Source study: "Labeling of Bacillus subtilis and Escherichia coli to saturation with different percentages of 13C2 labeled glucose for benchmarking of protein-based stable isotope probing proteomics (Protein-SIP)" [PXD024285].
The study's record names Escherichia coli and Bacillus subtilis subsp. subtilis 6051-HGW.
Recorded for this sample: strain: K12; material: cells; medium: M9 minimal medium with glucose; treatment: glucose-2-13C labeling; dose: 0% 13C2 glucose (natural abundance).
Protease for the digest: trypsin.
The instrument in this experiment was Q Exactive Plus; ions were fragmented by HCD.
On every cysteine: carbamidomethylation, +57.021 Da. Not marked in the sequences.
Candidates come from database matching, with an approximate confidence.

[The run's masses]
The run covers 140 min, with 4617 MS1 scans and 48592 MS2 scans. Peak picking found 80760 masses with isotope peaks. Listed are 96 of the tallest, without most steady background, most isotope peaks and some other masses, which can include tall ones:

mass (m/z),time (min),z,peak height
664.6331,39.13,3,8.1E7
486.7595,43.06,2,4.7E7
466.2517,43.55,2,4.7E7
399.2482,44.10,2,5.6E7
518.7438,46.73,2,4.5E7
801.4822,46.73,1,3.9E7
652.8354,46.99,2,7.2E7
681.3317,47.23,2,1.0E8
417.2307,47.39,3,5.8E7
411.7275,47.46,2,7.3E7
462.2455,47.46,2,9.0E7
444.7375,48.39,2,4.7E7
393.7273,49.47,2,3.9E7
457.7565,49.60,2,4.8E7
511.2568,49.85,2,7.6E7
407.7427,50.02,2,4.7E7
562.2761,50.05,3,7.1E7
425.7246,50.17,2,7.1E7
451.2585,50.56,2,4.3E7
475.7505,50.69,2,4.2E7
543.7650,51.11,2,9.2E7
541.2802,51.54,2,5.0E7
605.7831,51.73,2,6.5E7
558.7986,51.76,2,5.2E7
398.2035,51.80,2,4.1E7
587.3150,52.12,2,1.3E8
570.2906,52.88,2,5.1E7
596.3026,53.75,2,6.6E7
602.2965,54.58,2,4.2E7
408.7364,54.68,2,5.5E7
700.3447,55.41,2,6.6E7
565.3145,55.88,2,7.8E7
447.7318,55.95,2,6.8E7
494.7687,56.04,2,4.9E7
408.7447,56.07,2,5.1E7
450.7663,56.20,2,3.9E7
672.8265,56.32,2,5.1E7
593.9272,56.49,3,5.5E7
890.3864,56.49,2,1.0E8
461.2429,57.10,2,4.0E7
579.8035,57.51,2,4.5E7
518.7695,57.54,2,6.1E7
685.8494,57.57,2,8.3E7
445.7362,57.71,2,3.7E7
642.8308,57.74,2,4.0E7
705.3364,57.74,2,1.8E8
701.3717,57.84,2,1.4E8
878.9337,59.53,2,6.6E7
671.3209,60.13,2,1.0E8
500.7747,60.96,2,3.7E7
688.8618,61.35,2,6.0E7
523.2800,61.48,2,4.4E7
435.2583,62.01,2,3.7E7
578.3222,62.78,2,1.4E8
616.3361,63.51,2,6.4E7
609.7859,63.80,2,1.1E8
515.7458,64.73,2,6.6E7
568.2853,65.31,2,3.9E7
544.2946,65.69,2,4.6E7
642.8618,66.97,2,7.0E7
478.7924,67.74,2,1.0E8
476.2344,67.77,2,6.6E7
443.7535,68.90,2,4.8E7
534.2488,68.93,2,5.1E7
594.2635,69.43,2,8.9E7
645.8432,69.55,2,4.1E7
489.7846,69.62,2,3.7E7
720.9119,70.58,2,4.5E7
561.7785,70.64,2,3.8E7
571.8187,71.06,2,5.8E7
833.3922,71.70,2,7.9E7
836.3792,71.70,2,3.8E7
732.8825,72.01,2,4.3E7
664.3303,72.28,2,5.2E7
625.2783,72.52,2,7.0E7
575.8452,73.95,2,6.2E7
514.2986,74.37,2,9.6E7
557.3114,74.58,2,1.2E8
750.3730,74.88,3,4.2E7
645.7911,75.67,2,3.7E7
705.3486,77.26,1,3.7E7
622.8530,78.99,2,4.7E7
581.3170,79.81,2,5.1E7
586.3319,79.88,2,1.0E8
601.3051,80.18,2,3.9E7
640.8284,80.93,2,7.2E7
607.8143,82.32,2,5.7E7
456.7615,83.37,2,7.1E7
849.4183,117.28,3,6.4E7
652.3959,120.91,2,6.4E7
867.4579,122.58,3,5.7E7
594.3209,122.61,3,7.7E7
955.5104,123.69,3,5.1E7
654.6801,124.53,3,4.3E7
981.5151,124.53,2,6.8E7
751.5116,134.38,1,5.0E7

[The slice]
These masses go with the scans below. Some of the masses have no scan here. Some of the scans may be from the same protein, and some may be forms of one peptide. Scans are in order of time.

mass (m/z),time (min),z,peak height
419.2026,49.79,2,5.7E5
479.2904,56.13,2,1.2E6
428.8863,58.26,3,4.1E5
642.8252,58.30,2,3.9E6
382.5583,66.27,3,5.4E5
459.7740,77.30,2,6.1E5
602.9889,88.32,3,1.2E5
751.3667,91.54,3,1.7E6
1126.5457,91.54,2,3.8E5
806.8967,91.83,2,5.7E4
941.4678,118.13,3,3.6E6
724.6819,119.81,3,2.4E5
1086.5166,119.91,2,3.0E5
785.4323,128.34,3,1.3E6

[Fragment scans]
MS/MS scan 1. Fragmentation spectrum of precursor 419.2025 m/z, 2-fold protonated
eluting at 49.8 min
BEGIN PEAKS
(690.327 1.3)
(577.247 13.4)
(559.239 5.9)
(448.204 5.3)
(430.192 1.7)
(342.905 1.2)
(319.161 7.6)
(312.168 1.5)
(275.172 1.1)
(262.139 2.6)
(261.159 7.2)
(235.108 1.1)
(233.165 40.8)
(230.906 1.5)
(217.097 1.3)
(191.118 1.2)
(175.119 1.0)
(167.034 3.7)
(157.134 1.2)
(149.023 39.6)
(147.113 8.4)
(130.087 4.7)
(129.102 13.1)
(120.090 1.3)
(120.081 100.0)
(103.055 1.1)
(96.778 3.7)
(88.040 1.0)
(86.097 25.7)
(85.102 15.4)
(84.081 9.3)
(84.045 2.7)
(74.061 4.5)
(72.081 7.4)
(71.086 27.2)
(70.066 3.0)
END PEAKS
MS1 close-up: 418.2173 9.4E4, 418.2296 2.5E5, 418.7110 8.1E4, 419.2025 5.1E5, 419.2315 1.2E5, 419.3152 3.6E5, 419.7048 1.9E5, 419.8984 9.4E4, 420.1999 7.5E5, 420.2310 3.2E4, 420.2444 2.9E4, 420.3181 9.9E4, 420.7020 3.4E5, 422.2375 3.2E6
Possible identities:
#1 FLEEGDK - almost certain, 99%
From: Translation initiation factor IF-3 (infC, P0A709)
Ions assigned: immonium E-H2O 84.045 | immonium K-NH3 84.081 | immonium L/I 86.097 | immonium D 88.040 | immonium F 120.081 | y1-H2O 129.102 | y1-NH3 130.087 | y1 147.113 | a2 233.165 | b2 261.159 | y2 262.139 | y3 319.161 | y4-H2O 430.192 | y4 448.204 | y5-H2O 559.239 | y5 577.247 | y6 690.327

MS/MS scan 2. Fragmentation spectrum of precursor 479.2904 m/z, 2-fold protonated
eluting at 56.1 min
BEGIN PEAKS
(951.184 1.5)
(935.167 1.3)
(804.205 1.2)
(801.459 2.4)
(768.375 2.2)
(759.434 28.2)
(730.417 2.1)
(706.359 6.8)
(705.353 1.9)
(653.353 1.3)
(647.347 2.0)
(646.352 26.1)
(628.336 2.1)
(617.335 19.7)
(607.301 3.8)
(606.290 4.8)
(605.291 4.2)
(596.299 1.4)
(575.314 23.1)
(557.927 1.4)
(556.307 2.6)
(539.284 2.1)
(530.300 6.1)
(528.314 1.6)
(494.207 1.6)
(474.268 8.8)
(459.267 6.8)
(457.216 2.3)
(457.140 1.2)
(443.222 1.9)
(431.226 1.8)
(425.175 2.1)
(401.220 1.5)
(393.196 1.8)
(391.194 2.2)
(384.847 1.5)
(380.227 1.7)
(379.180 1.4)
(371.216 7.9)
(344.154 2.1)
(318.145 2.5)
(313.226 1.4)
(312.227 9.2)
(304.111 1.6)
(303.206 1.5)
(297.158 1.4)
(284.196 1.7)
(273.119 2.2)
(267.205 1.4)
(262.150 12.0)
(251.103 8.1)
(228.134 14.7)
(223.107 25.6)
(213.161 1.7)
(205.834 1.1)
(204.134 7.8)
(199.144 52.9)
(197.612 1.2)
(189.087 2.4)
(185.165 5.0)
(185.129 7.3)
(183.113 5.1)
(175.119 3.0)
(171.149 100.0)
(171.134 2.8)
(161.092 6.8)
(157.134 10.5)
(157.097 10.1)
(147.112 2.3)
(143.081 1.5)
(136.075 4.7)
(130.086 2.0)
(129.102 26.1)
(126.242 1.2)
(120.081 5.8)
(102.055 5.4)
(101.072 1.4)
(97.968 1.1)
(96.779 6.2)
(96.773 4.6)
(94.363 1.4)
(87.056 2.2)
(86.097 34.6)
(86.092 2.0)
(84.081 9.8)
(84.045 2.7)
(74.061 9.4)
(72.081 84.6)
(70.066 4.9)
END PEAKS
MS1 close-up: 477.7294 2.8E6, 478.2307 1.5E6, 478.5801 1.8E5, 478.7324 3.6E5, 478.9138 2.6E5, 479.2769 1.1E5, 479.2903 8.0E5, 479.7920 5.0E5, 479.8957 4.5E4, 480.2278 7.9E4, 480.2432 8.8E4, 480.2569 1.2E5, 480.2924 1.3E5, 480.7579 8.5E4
Possible identities:
#1 VVLATGNVGK - almost certain, 99%
From: dITP/XTP pyrophosphatase (rdgB, P52061)
Ions assigned: immonium V 72.081 | immonium T 74.061 | immonium K-NH3 84.081 | immonium L/I 86.097 | immonium N 87.056 | y1-H2O 129.102 | y1-NH3 130.086 | y1 147.112 | internal LA-CO 157.134 | a2 171.149 | internal LA 185.129 | internal VL-CO 185.165 | b2 199.144 | y2 204.134 | internal VL 213.161 | internal TGN 273.119 | internal VLA 284.196 | y3 303.206 | b3 312.227 | internal ATGN 344.154 | y8-H2O 2+ 371.216 | y8 2+ 380.227 | y5 474.268 | y6 575.314 | y7-H2O 628.336 | y7 646.352 | y8 759.434
Probably co-isolated: GVALSAGVQR, 2+, precursor 479.28. Ions: b2 157.097 | y1 175.119 | b3 228.134 | y4 459.267 | b7 556.307 | y6 617.335 | y7 730.417 | y8 801.459

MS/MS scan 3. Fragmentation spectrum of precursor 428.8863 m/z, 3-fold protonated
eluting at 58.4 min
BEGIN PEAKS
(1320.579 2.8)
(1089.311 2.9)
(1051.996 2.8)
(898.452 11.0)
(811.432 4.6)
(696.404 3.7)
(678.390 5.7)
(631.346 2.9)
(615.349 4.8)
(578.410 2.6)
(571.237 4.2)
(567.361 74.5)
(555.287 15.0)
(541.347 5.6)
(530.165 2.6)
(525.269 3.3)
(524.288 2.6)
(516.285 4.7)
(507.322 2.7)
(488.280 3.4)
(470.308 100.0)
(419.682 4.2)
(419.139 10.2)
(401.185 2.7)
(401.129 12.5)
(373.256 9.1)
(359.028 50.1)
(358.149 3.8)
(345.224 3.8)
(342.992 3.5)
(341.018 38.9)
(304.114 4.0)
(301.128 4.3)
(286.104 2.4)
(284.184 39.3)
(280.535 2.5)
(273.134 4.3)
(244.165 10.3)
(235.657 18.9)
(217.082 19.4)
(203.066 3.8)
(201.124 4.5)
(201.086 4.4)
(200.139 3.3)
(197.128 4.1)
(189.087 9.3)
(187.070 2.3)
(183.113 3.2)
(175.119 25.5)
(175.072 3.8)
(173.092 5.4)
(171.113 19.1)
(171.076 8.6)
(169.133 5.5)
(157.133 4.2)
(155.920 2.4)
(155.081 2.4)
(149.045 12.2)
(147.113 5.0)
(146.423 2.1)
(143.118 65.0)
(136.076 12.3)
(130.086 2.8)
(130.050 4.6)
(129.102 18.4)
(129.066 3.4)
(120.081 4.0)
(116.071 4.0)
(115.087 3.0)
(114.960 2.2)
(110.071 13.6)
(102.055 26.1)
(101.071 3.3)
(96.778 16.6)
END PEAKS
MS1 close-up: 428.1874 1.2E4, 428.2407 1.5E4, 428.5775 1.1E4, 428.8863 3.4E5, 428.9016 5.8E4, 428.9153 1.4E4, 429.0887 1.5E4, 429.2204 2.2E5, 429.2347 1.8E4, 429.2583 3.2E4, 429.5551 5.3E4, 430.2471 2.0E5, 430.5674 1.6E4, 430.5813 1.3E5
Possible identities:
#1 AVTDSDEPPVVR - almost certain, 99%
From: Tryptophan--tRNA ligase (trpS, P00954)
Ions assigned: immonium E 102.055 | a2 143.118 | internal PV-CO 169.133 | b2 171.113 | internal DS-CO 175.072 | y1 175.119 | internal VT-H2O 183.113 | internal TD-CO 189.087 | internal PV 197.128 | internal VT 201.124 | internal DS 203.066 | internal TD 217.082 | y4 2+ 235.657 | a3 244.165 | y5 2+ 284.184 | internal TDS-H2O 286.104 | internal TDS 304.114 | y3 373.256 | internal TDSD 419.139 | y4 470.308 | y5 567.361 | b6-H2O 571.237 | y6-H2O 678.390 | y6 696.404 | y7 811.432

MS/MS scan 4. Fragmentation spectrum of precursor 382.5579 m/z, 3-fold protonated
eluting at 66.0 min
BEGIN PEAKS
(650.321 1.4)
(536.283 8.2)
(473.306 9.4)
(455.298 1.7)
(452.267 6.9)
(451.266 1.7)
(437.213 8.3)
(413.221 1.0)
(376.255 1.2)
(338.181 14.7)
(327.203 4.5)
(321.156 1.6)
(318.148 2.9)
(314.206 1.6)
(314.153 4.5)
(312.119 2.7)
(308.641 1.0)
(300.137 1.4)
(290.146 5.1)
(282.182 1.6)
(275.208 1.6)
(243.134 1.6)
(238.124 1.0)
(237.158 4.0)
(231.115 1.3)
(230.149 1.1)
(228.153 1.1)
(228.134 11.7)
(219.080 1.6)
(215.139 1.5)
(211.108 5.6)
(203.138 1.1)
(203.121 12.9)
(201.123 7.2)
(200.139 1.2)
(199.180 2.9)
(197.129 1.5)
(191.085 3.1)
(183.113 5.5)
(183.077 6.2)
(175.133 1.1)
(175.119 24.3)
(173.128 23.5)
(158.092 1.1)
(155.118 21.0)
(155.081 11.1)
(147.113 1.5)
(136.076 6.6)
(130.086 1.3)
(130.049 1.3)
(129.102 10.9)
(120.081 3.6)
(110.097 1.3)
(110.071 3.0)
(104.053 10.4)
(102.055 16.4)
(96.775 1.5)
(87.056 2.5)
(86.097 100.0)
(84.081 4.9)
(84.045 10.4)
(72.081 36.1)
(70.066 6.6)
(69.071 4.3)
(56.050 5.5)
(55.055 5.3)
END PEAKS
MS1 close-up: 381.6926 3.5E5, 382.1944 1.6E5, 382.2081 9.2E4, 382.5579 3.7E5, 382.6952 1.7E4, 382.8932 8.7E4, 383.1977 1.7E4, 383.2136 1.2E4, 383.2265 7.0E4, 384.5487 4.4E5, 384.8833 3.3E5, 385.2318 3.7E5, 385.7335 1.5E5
Possible identities:
#1 VMSLLEPTKK - almost certain, 99%
From: Tryptophan--tRNA ligase (trpS, P00954)
Ions assigned: immonium P 70.066 | immonium V 72.081 | immonium E-H2O 84.045 | immonium K-NH3 84.081 | immonium L/I 86.097 | immonium E 102.055 | immonium M 104.053 | y1-H2O 129.102 | y1-NH3 130.086 | y1 147.113 | internal SL-CO 173.128 | internal SL-H2O 183.113 | internal MS-CO 191.085 | internal SL 201.123 | a2 203.121 | internal LE-CO 215.139 | internal MS 219.080 | y4-H2O 2+ 228.153 | internal TK 230.149 | b2 231.115 | y4 2+ 237.158 | internal LE 243.134 | y2 275.208 | b3-H2O 300.137 | internal SLL 314.206 | b3 318.148 | internal PTK 327.203 | y3 376.255 | b4-H2O 413.221 | y4-H2O 455.298 | y4 473.306

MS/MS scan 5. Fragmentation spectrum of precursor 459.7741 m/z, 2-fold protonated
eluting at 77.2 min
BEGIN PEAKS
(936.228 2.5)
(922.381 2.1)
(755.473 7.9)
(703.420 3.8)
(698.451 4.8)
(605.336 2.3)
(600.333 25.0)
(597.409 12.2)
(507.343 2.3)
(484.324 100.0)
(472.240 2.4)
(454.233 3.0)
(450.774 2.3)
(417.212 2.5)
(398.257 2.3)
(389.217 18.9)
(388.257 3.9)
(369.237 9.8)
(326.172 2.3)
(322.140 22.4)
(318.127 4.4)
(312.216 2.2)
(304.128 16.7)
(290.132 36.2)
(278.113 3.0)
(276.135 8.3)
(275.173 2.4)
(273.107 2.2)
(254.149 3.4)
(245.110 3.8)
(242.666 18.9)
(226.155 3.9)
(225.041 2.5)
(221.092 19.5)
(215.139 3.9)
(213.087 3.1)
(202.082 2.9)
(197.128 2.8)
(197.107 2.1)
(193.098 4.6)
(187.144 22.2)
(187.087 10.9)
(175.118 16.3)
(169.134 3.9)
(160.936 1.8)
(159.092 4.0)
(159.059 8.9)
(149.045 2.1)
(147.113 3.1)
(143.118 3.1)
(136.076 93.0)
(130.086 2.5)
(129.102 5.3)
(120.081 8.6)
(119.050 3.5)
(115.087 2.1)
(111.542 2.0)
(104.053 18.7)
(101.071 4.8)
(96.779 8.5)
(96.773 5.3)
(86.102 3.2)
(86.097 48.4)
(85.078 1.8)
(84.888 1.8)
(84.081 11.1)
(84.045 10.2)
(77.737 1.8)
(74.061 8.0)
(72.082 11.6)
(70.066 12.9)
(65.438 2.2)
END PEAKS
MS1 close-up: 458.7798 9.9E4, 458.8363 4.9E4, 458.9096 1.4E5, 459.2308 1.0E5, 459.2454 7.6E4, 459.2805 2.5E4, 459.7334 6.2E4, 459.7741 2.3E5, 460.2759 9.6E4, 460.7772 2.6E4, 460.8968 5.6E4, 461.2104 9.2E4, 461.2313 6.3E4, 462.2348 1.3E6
Possible identities:
#1 YGTLPLVR - almost certain, 99%
From: Glycogen synthase (glgA, P0A6V0)
Ions assigned: immonium P 70.066 | immonium V 72.082 | immonium T 74.061 | immonium L/I 86.097 | immonium Y 136.076 | y1 175.118 | internal TL-CO 187.144 | a2 193.098 | internal TL-H2O 197.128 | internal TL 215.139 | b2 221.092 | y4 2+ 242.666 | b3-H2O 304.128 | b3 322.140 | y7-H2O 2+ 369.237 | b4-H2O 417.212 | y4 484.324 | y5 597.409 | y6 698.451 | y7 755.473

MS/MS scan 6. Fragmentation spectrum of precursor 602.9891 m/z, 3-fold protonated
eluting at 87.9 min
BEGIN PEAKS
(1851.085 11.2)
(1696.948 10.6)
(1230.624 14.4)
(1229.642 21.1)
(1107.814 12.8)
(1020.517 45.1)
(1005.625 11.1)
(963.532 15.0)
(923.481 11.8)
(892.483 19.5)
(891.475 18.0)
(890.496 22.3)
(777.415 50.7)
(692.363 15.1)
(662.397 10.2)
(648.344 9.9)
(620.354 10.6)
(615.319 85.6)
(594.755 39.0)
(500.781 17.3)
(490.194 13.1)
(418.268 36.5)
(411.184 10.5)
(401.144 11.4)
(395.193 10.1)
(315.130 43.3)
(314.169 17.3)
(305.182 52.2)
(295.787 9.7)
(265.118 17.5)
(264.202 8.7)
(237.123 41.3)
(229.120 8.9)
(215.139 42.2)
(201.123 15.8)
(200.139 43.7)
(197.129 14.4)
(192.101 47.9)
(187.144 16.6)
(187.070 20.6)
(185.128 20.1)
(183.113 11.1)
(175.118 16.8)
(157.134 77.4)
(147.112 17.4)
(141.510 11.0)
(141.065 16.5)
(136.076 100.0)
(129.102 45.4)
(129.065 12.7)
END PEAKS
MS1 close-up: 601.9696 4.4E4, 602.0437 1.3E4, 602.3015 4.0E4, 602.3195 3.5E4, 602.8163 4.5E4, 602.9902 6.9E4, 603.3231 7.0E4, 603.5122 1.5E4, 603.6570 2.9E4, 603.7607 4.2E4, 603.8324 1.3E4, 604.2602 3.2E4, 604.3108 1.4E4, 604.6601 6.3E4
Possible identities: unidentified

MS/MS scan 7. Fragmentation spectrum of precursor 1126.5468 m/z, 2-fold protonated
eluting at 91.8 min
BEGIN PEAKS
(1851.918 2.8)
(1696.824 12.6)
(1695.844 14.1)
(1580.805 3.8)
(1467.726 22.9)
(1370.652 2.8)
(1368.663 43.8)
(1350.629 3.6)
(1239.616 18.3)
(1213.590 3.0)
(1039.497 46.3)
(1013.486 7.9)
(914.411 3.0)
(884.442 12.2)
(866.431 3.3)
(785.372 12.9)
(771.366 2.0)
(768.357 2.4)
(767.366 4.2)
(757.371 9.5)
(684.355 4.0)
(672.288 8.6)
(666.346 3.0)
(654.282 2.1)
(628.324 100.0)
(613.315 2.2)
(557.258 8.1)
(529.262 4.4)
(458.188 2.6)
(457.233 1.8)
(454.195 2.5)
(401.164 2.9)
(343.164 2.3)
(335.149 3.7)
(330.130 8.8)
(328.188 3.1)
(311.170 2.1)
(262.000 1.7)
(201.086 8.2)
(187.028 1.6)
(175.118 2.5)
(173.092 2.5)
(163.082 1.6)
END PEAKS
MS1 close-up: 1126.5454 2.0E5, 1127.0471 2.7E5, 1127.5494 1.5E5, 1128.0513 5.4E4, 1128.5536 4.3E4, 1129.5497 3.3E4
Possible identities:
#1 AEEAGVDLVEISPNAEPPVCR - almost certain, 99%
From: Translation initiation factor IF-3 (infC, P0A709)
Ions assigned: a2 173.092 | y1 175.118 | b2 201.086 | internal VDL 328.188 | b3 330.130 | y2 335.149 | internal AGVD 343.164 | b4 401.164 | b5 458.188 | a6 529.262 | b6 557.258 | y5 628.324 | b7-H2O 654.282 | b7 672.288 | y6 757.371 | b8-H2O 767.366 | b8 785.372 | b9-H2O 866.431 | b9 884.442 | b10 1013.486 | y9 1039.497 | b12 1213.590 | y11 1239.616 | y12-H2O 1350.629 | y12 1368.663 | y13 1467.726 | y14 1580.805 | y15 1695.844 | y17 1851.918

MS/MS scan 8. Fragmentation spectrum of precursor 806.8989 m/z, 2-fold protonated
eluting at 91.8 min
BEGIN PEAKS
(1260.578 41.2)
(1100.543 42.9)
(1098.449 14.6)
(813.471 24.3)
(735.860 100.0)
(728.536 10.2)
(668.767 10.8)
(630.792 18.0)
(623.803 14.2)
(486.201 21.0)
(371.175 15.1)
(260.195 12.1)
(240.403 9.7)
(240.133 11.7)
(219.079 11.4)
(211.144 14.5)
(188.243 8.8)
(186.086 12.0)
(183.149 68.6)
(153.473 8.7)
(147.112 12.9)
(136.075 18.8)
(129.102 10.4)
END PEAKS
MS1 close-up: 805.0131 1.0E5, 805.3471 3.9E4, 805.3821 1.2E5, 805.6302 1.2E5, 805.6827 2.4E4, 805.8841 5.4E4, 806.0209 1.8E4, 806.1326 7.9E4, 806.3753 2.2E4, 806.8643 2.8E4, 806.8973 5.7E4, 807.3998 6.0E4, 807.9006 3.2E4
Possible identities: no peptide assigned

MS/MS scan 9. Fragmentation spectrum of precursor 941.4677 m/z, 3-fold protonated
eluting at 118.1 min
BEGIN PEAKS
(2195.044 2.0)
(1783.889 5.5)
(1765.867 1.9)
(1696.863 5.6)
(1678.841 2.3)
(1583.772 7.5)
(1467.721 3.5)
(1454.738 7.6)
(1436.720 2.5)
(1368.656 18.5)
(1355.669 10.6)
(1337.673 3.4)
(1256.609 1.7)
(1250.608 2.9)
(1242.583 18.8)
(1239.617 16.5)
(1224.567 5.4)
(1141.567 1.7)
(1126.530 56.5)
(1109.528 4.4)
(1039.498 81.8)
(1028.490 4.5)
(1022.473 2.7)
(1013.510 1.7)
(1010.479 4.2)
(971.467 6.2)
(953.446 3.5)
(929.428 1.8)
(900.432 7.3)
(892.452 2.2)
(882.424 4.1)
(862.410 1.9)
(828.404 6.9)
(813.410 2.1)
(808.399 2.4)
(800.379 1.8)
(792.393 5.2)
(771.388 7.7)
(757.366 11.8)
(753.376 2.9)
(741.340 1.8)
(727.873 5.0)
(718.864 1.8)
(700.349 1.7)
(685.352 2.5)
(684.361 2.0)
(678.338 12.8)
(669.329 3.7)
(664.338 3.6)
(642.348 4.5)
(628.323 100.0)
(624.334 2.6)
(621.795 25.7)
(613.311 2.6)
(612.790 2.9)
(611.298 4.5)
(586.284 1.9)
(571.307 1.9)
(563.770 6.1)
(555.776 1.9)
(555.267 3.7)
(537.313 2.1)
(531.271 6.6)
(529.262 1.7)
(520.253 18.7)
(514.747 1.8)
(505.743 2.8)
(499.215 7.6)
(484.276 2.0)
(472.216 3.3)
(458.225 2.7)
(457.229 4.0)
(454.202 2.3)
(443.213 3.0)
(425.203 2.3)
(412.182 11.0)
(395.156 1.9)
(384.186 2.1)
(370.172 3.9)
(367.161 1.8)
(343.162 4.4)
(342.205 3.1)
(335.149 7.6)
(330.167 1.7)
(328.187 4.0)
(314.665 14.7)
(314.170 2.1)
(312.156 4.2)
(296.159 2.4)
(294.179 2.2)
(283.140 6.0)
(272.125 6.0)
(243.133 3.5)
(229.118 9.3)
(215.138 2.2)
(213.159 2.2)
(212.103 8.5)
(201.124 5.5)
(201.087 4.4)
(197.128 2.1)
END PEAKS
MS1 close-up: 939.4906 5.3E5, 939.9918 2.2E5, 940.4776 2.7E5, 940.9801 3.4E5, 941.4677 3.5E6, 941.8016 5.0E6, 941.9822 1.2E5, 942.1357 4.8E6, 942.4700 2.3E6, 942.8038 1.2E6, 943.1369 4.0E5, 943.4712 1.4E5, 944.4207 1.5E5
Relative to scan 7, the neutral mass is about 570.30 Da heavier. Shared peaks include that scan's y2, y5, y6, y9, y11, y12 and y13. Shifted by that mass: scan 7's b2 to 771.388 (b7 here), b3 to 900.432 (b8 here), b4 to 971.467 (b9 here), b5 to 1028.490 (b10 here), b7 to 1242.583 (b12 here).
Possible identities:
#1 EALEKAEEAGVDLVEISPNAEPPVCR - almost certain, 99%
From: Translation initiation factor IF-3 (infC, P0A709)
Ions assigned: internal PV 197.128 | b2 201.087 | internal IS 201.124 | internal PN 212.103 | internal LV 213.159 | internal LE-CO 215.138 | internal DL 229.118 | internal LE 243.133 | internal GVD 272.125 | internal PNA 283.140 | internal PPV 294.179 | b3-H2O 296.159 | internal EIS-H2O 312.156 | b3 314.170 | y5 2+ 314.665 | internal VDL 328.187 | internal EIS 330.167 | y2 335.149 | internal LVE 342.205 | internal AGVD 343.162 | internal SPNA 370.172 | internal PNAE 412.182 | b4-H2O 425.203 | b4 443.213 | internal DLVE 457.229 | internal EKAE 458.225 | b10-H2O 2+ 505.743 | b10 2+ 514.747 | y9 2+ 520.253 | y4 531.271 | y10 2+ 563.770 | b5 571.307 | y5-NH3 611.298 | b12-H2O 2+ 612.790 | b12 2+ 621.795 | b6-H2O 624.334 | y5 628.323 | b6 642.348 | b13-H2O 2+ 669.329 | b13 2+ 678.338 | b14-H2O 2+ 718.864 | b14 2+ 727.873 | b7-H2O 753.376 | y6 757.366 | b7 771.388 | b15 2+ 792.393 | y7 828.404 | b8-H2O 882.424 | b17 2+ 892.452 | b8 900.432 | b9 971.467 | b10-H2O 1010.479 | y9-NH3 1022.473 | b10 1028.490 | y9 1039.498 | y10 1126.530 | b12-H2O 1224.567 | y11 1239.617 | b12 1242.583 | b13 1355.669 | y12 1368.656 | b14-H2O 1436.720 | b14 1454.738 | y13 1467.721 | b15 1583.772 | b16-H2O 1678.841 | b16 1696.863 | b17 1783.889

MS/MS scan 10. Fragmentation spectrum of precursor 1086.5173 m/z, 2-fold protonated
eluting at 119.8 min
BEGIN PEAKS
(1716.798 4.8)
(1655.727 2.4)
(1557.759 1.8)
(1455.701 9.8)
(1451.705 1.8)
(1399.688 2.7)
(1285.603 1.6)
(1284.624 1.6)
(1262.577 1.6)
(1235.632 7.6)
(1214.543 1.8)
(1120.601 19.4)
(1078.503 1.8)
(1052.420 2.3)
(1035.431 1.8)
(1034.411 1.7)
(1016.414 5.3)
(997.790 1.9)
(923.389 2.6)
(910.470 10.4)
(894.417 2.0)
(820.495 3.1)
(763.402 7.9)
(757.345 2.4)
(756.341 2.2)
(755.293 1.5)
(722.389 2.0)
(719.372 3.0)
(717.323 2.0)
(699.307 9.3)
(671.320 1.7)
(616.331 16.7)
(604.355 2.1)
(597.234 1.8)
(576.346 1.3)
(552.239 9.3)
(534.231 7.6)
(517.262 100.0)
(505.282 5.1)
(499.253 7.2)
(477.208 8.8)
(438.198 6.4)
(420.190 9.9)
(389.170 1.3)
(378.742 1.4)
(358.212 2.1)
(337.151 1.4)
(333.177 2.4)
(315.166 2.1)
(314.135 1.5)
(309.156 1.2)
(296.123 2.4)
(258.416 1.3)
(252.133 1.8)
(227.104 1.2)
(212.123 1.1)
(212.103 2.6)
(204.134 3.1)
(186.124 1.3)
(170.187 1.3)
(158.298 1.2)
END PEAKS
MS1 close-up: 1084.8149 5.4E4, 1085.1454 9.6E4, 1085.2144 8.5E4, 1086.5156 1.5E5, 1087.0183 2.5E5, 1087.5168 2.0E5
Possible identities:
#1 EPAGTGGFGYDPIFFVPSEGK - almost certain, 99%
From: dITP/XTP pyrophosphatase (rdgB, P52061)
Ions assigned: y2-H2O 186.124 | y2 204.134 | b2 227.104 | internal PSE-H2O 296.123 | internal PSE 314.135 | y3-H2O 315.166 | y3 333.177 | b4-H2O 337.151 | internal PIF 358.212 | b5-H2O 438.198 | y5-H2O 499.253 | internal PIFF 505.282 | y5 517.262 | b7-H2O 552.239 | y6 616.331 | b8-H2O 699.307 | b8 717.323 | b9-H2O 756.341 | y7 763.402 | y8 910.470 | b11-H2O 1034.411 | b11 1052.420 | y10 1120.601 | y11 1235.632 | b13 1262.577 | y13 1455.701 | y16 1716.798

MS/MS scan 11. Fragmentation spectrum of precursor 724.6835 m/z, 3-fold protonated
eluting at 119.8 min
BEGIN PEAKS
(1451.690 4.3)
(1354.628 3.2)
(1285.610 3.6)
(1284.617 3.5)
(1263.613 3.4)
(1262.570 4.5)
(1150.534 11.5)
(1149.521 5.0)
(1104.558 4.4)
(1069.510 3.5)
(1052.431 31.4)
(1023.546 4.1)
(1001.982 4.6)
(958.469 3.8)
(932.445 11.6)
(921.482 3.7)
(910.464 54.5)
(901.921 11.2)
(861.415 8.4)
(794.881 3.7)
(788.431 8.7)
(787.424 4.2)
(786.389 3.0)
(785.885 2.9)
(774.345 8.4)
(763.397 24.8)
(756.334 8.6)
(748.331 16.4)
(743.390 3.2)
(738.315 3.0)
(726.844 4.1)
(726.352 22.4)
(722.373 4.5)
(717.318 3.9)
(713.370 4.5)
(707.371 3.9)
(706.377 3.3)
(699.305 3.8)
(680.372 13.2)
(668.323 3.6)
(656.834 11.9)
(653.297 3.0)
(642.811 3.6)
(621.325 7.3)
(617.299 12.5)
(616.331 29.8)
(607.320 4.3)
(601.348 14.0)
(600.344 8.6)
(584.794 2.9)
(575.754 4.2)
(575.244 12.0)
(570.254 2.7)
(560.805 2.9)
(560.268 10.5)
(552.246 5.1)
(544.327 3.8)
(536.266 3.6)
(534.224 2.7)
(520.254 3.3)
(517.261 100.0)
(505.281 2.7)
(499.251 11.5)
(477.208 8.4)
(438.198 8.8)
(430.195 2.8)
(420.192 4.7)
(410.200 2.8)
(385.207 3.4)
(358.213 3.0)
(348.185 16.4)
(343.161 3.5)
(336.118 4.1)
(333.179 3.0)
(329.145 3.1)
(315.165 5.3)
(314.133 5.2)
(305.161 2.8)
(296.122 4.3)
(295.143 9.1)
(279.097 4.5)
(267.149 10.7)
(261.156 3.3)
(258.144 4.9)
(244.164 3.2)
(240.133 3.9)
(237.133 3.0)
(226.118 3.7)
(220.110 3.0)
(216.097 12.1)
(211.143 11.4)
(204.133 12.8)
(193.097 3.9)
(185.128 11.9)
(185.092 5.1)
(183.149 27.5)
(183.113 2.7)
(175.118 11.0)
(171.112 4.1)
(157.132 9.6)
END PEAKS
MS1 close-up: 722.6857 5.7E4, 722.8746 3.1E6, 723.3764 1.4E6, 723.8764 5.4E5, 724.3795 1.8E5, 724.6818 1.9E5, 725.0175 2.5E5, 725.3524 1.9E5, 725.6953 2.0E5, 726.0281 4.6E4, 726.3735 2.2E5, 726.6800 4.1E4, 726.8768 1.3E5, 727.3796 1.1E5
Same neutral mass as scan 10, at another charge and at about the same time. Recurring here: that scan's b11, b13, y2, y3, y5, y6, y7 and y8.
Possible identities:
#1 EPAGTGGFGYDPIFFVPSEGK - almost certain, 99%
From: dITP/XTP pyrophosphatase (rdgB, P52061)
Ions assigned: y2 204.133 | internal GTG 216.097 | internal PAG 226.118 | internal PSE-H2O 296.122 | internal PSE 314.133 | y3-H2O 315.165 | y3 333.179 | internal GYD 336.118 | internal PIF 358.213 | b5-H2O 438.198 | y5-H2O 499.251 | internal PIFF 505.281 | y5 517.261 | b7-H2O 552.246 | y10 2+ 560.805 | b7 570.254 | y6 616.331 | b8-H2O 699.305 | b8 717.318 | b9-H2O 756.334 | y7 763.397 | b9 774.345 | y8 910.464 | y9 1023.546 | b11 1052.431 | b13 1262.570

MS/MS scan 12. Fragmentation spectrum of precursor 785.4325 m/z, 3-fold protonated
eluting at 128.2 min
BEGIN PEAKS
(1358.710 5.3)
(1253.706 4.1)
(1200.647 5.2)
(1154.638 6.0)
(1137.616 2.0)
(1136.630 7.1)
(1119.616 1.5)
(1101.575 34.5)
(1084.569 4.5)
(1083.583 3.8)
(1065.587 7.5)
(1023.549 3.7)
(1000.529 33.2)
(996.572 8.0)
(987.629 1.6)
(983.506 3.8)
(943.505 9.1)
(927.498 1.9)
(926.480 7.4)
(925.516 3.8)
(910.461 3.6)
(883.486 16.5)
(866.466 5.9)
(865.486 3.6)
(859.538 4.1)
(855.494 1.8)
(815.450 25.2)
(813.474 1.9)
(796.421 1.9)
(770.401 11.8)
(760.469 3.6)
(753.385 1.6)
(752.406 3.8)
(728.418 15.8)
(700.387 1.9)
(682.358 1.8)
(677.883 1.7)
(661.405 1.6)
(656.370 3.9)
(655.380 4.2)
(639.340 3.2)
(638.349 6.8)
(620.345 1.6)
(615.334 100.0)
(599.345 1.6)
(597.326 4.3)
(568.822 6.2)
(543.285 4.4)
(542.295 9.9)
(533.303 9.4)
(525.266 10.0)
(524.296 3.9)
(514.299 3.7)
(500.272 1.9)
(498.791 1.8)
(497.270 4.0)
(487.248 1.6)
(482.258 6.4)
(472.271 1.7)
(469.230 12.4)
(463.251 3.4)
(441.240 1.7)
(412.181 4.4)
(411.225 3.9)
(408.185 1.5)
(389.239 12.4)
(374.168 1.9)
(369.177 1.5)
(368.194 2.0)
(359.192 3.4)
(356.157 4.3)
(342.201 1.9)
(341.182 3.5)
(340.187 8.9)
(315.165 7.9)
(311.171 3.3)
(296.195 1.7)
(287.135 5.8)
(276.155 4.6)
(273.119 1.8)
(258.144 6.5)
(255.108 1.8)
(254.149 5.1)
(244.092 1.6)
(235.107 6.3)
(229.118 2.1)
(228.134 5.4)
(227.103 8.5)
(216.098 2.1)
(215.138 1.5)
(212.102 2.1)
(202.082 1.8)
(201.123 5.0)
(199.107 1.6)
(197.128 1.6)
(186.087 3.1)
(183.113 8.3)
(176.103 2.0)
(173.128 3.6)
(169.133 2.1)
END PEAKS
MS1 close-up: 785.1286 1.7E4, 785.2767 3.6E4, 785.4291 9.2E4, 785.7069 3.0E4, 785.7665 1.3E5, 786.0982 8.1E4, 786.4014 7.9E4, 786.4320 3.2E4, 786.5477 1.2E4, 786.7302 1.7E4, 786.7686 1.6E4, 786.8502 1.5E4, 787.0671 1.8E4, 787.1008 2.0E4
Possible identities:
#1 AGVSNLLDILSAVTGQSIPELEK - almost certain, 99%
From: Tryptophan--tRNA ligase (trpS, P00954)
Ions assigned: internal LS-CO 173.128 | internal LS-H2O 183.113 | internal GQ 186.087 | internal PE-CO 199.107 | internal LS 201.123 | internal SN 202.082 | internal QS 216.098 | internal PE 227.103 | b3 228.134 | internal LD 229.118 | internal GQS-H2O 255.108 | y2-H2O 258.144 | internal GQS 273.119 | y2 276.155 | internal TGQ 287.135 | b4 315.165 | internal IPE 340.187 | internal LLD 342.201 | internal SAVT 359.192 | internal TGQS 374.168 | y3 389.239 | b5-NH3 412.181 | y8-H2O 2+ 463.251 | internal PELE 469.230 | y4-H2O 500.272 | a6 514.299 | b6-NH3 525.266 | b6 542.295 | y5-H2O 597.326 | y5 615.334 | b7-NH3 638.349 | b7 655.380 | y6 728.418 | b8 770.401 | y7 815.450 | a9 855.494 | b9-NH3 866.466 | b9 883.486 | y8-NH3 926.480 | y8 943.505 | y9-NH3 983.506 | b10 996.572 | y9 1000.529 | b11-H2O 1065.587 | y10 1101.575 | b12-H2O 1136.630 | b12-NH3 1137.616 | b12 1154.638 | y11 1200.647 | b13 1253.706 | y13 1358.710

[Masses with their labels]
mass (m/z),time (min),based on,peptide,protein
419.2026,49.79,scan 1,FLEEGDK,infC
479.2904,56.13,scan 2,VVLATGNVGK,rdgB
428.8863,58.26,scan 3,AVTDSDEPPVVR,trpS
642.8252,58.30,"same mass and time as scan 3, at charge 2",AVTDSDEPPVVR,trpS
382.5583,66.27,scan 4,VMSLLEPTKK,trpS
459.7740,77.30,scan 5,YGTLPLVR,glgA
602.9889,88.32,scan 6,unknown,-
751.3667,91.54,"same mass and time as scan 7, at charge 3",AEEAGVDLVEISPNAEPPVCR,infC
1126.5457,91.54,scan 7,AEEAGVDLVEISPNAEPPVCR,infC
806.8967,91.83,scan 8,unknown,-
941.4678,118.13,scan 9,EALEKAEEAGVDLVEISPNAEPPVCR,infC
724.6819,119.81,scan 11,EPAGTGGFGYDPIFFVPSEGK,rdgB
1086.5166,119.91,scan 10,EPAGTGGFGYDPIFFVPSEGK,rdgB
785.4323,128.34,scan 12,AGVSNLLDILSAVTGQSIPELEK,trpS

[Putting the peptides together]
- Scans 1, 7 and 9: 3 peptides of Translation initiation factor IF-3 (infC, P0A709). These scans cover residues 41-66 and 117-123 of its 180 residues.
- Scans 2, 10 and 11: 2 peptides of dITP/XTP pyrophosphatase (rdgB, P52061). These scans cover residues 4-13 and 147-167 of its 197 residues.
- Scans 3, 4 and 12: 3 peptides of Tryptophan--tRNA ligase (trpS, P00954). These scans cover residues 186-195, 223-234 and 241-263 of its 334 residues.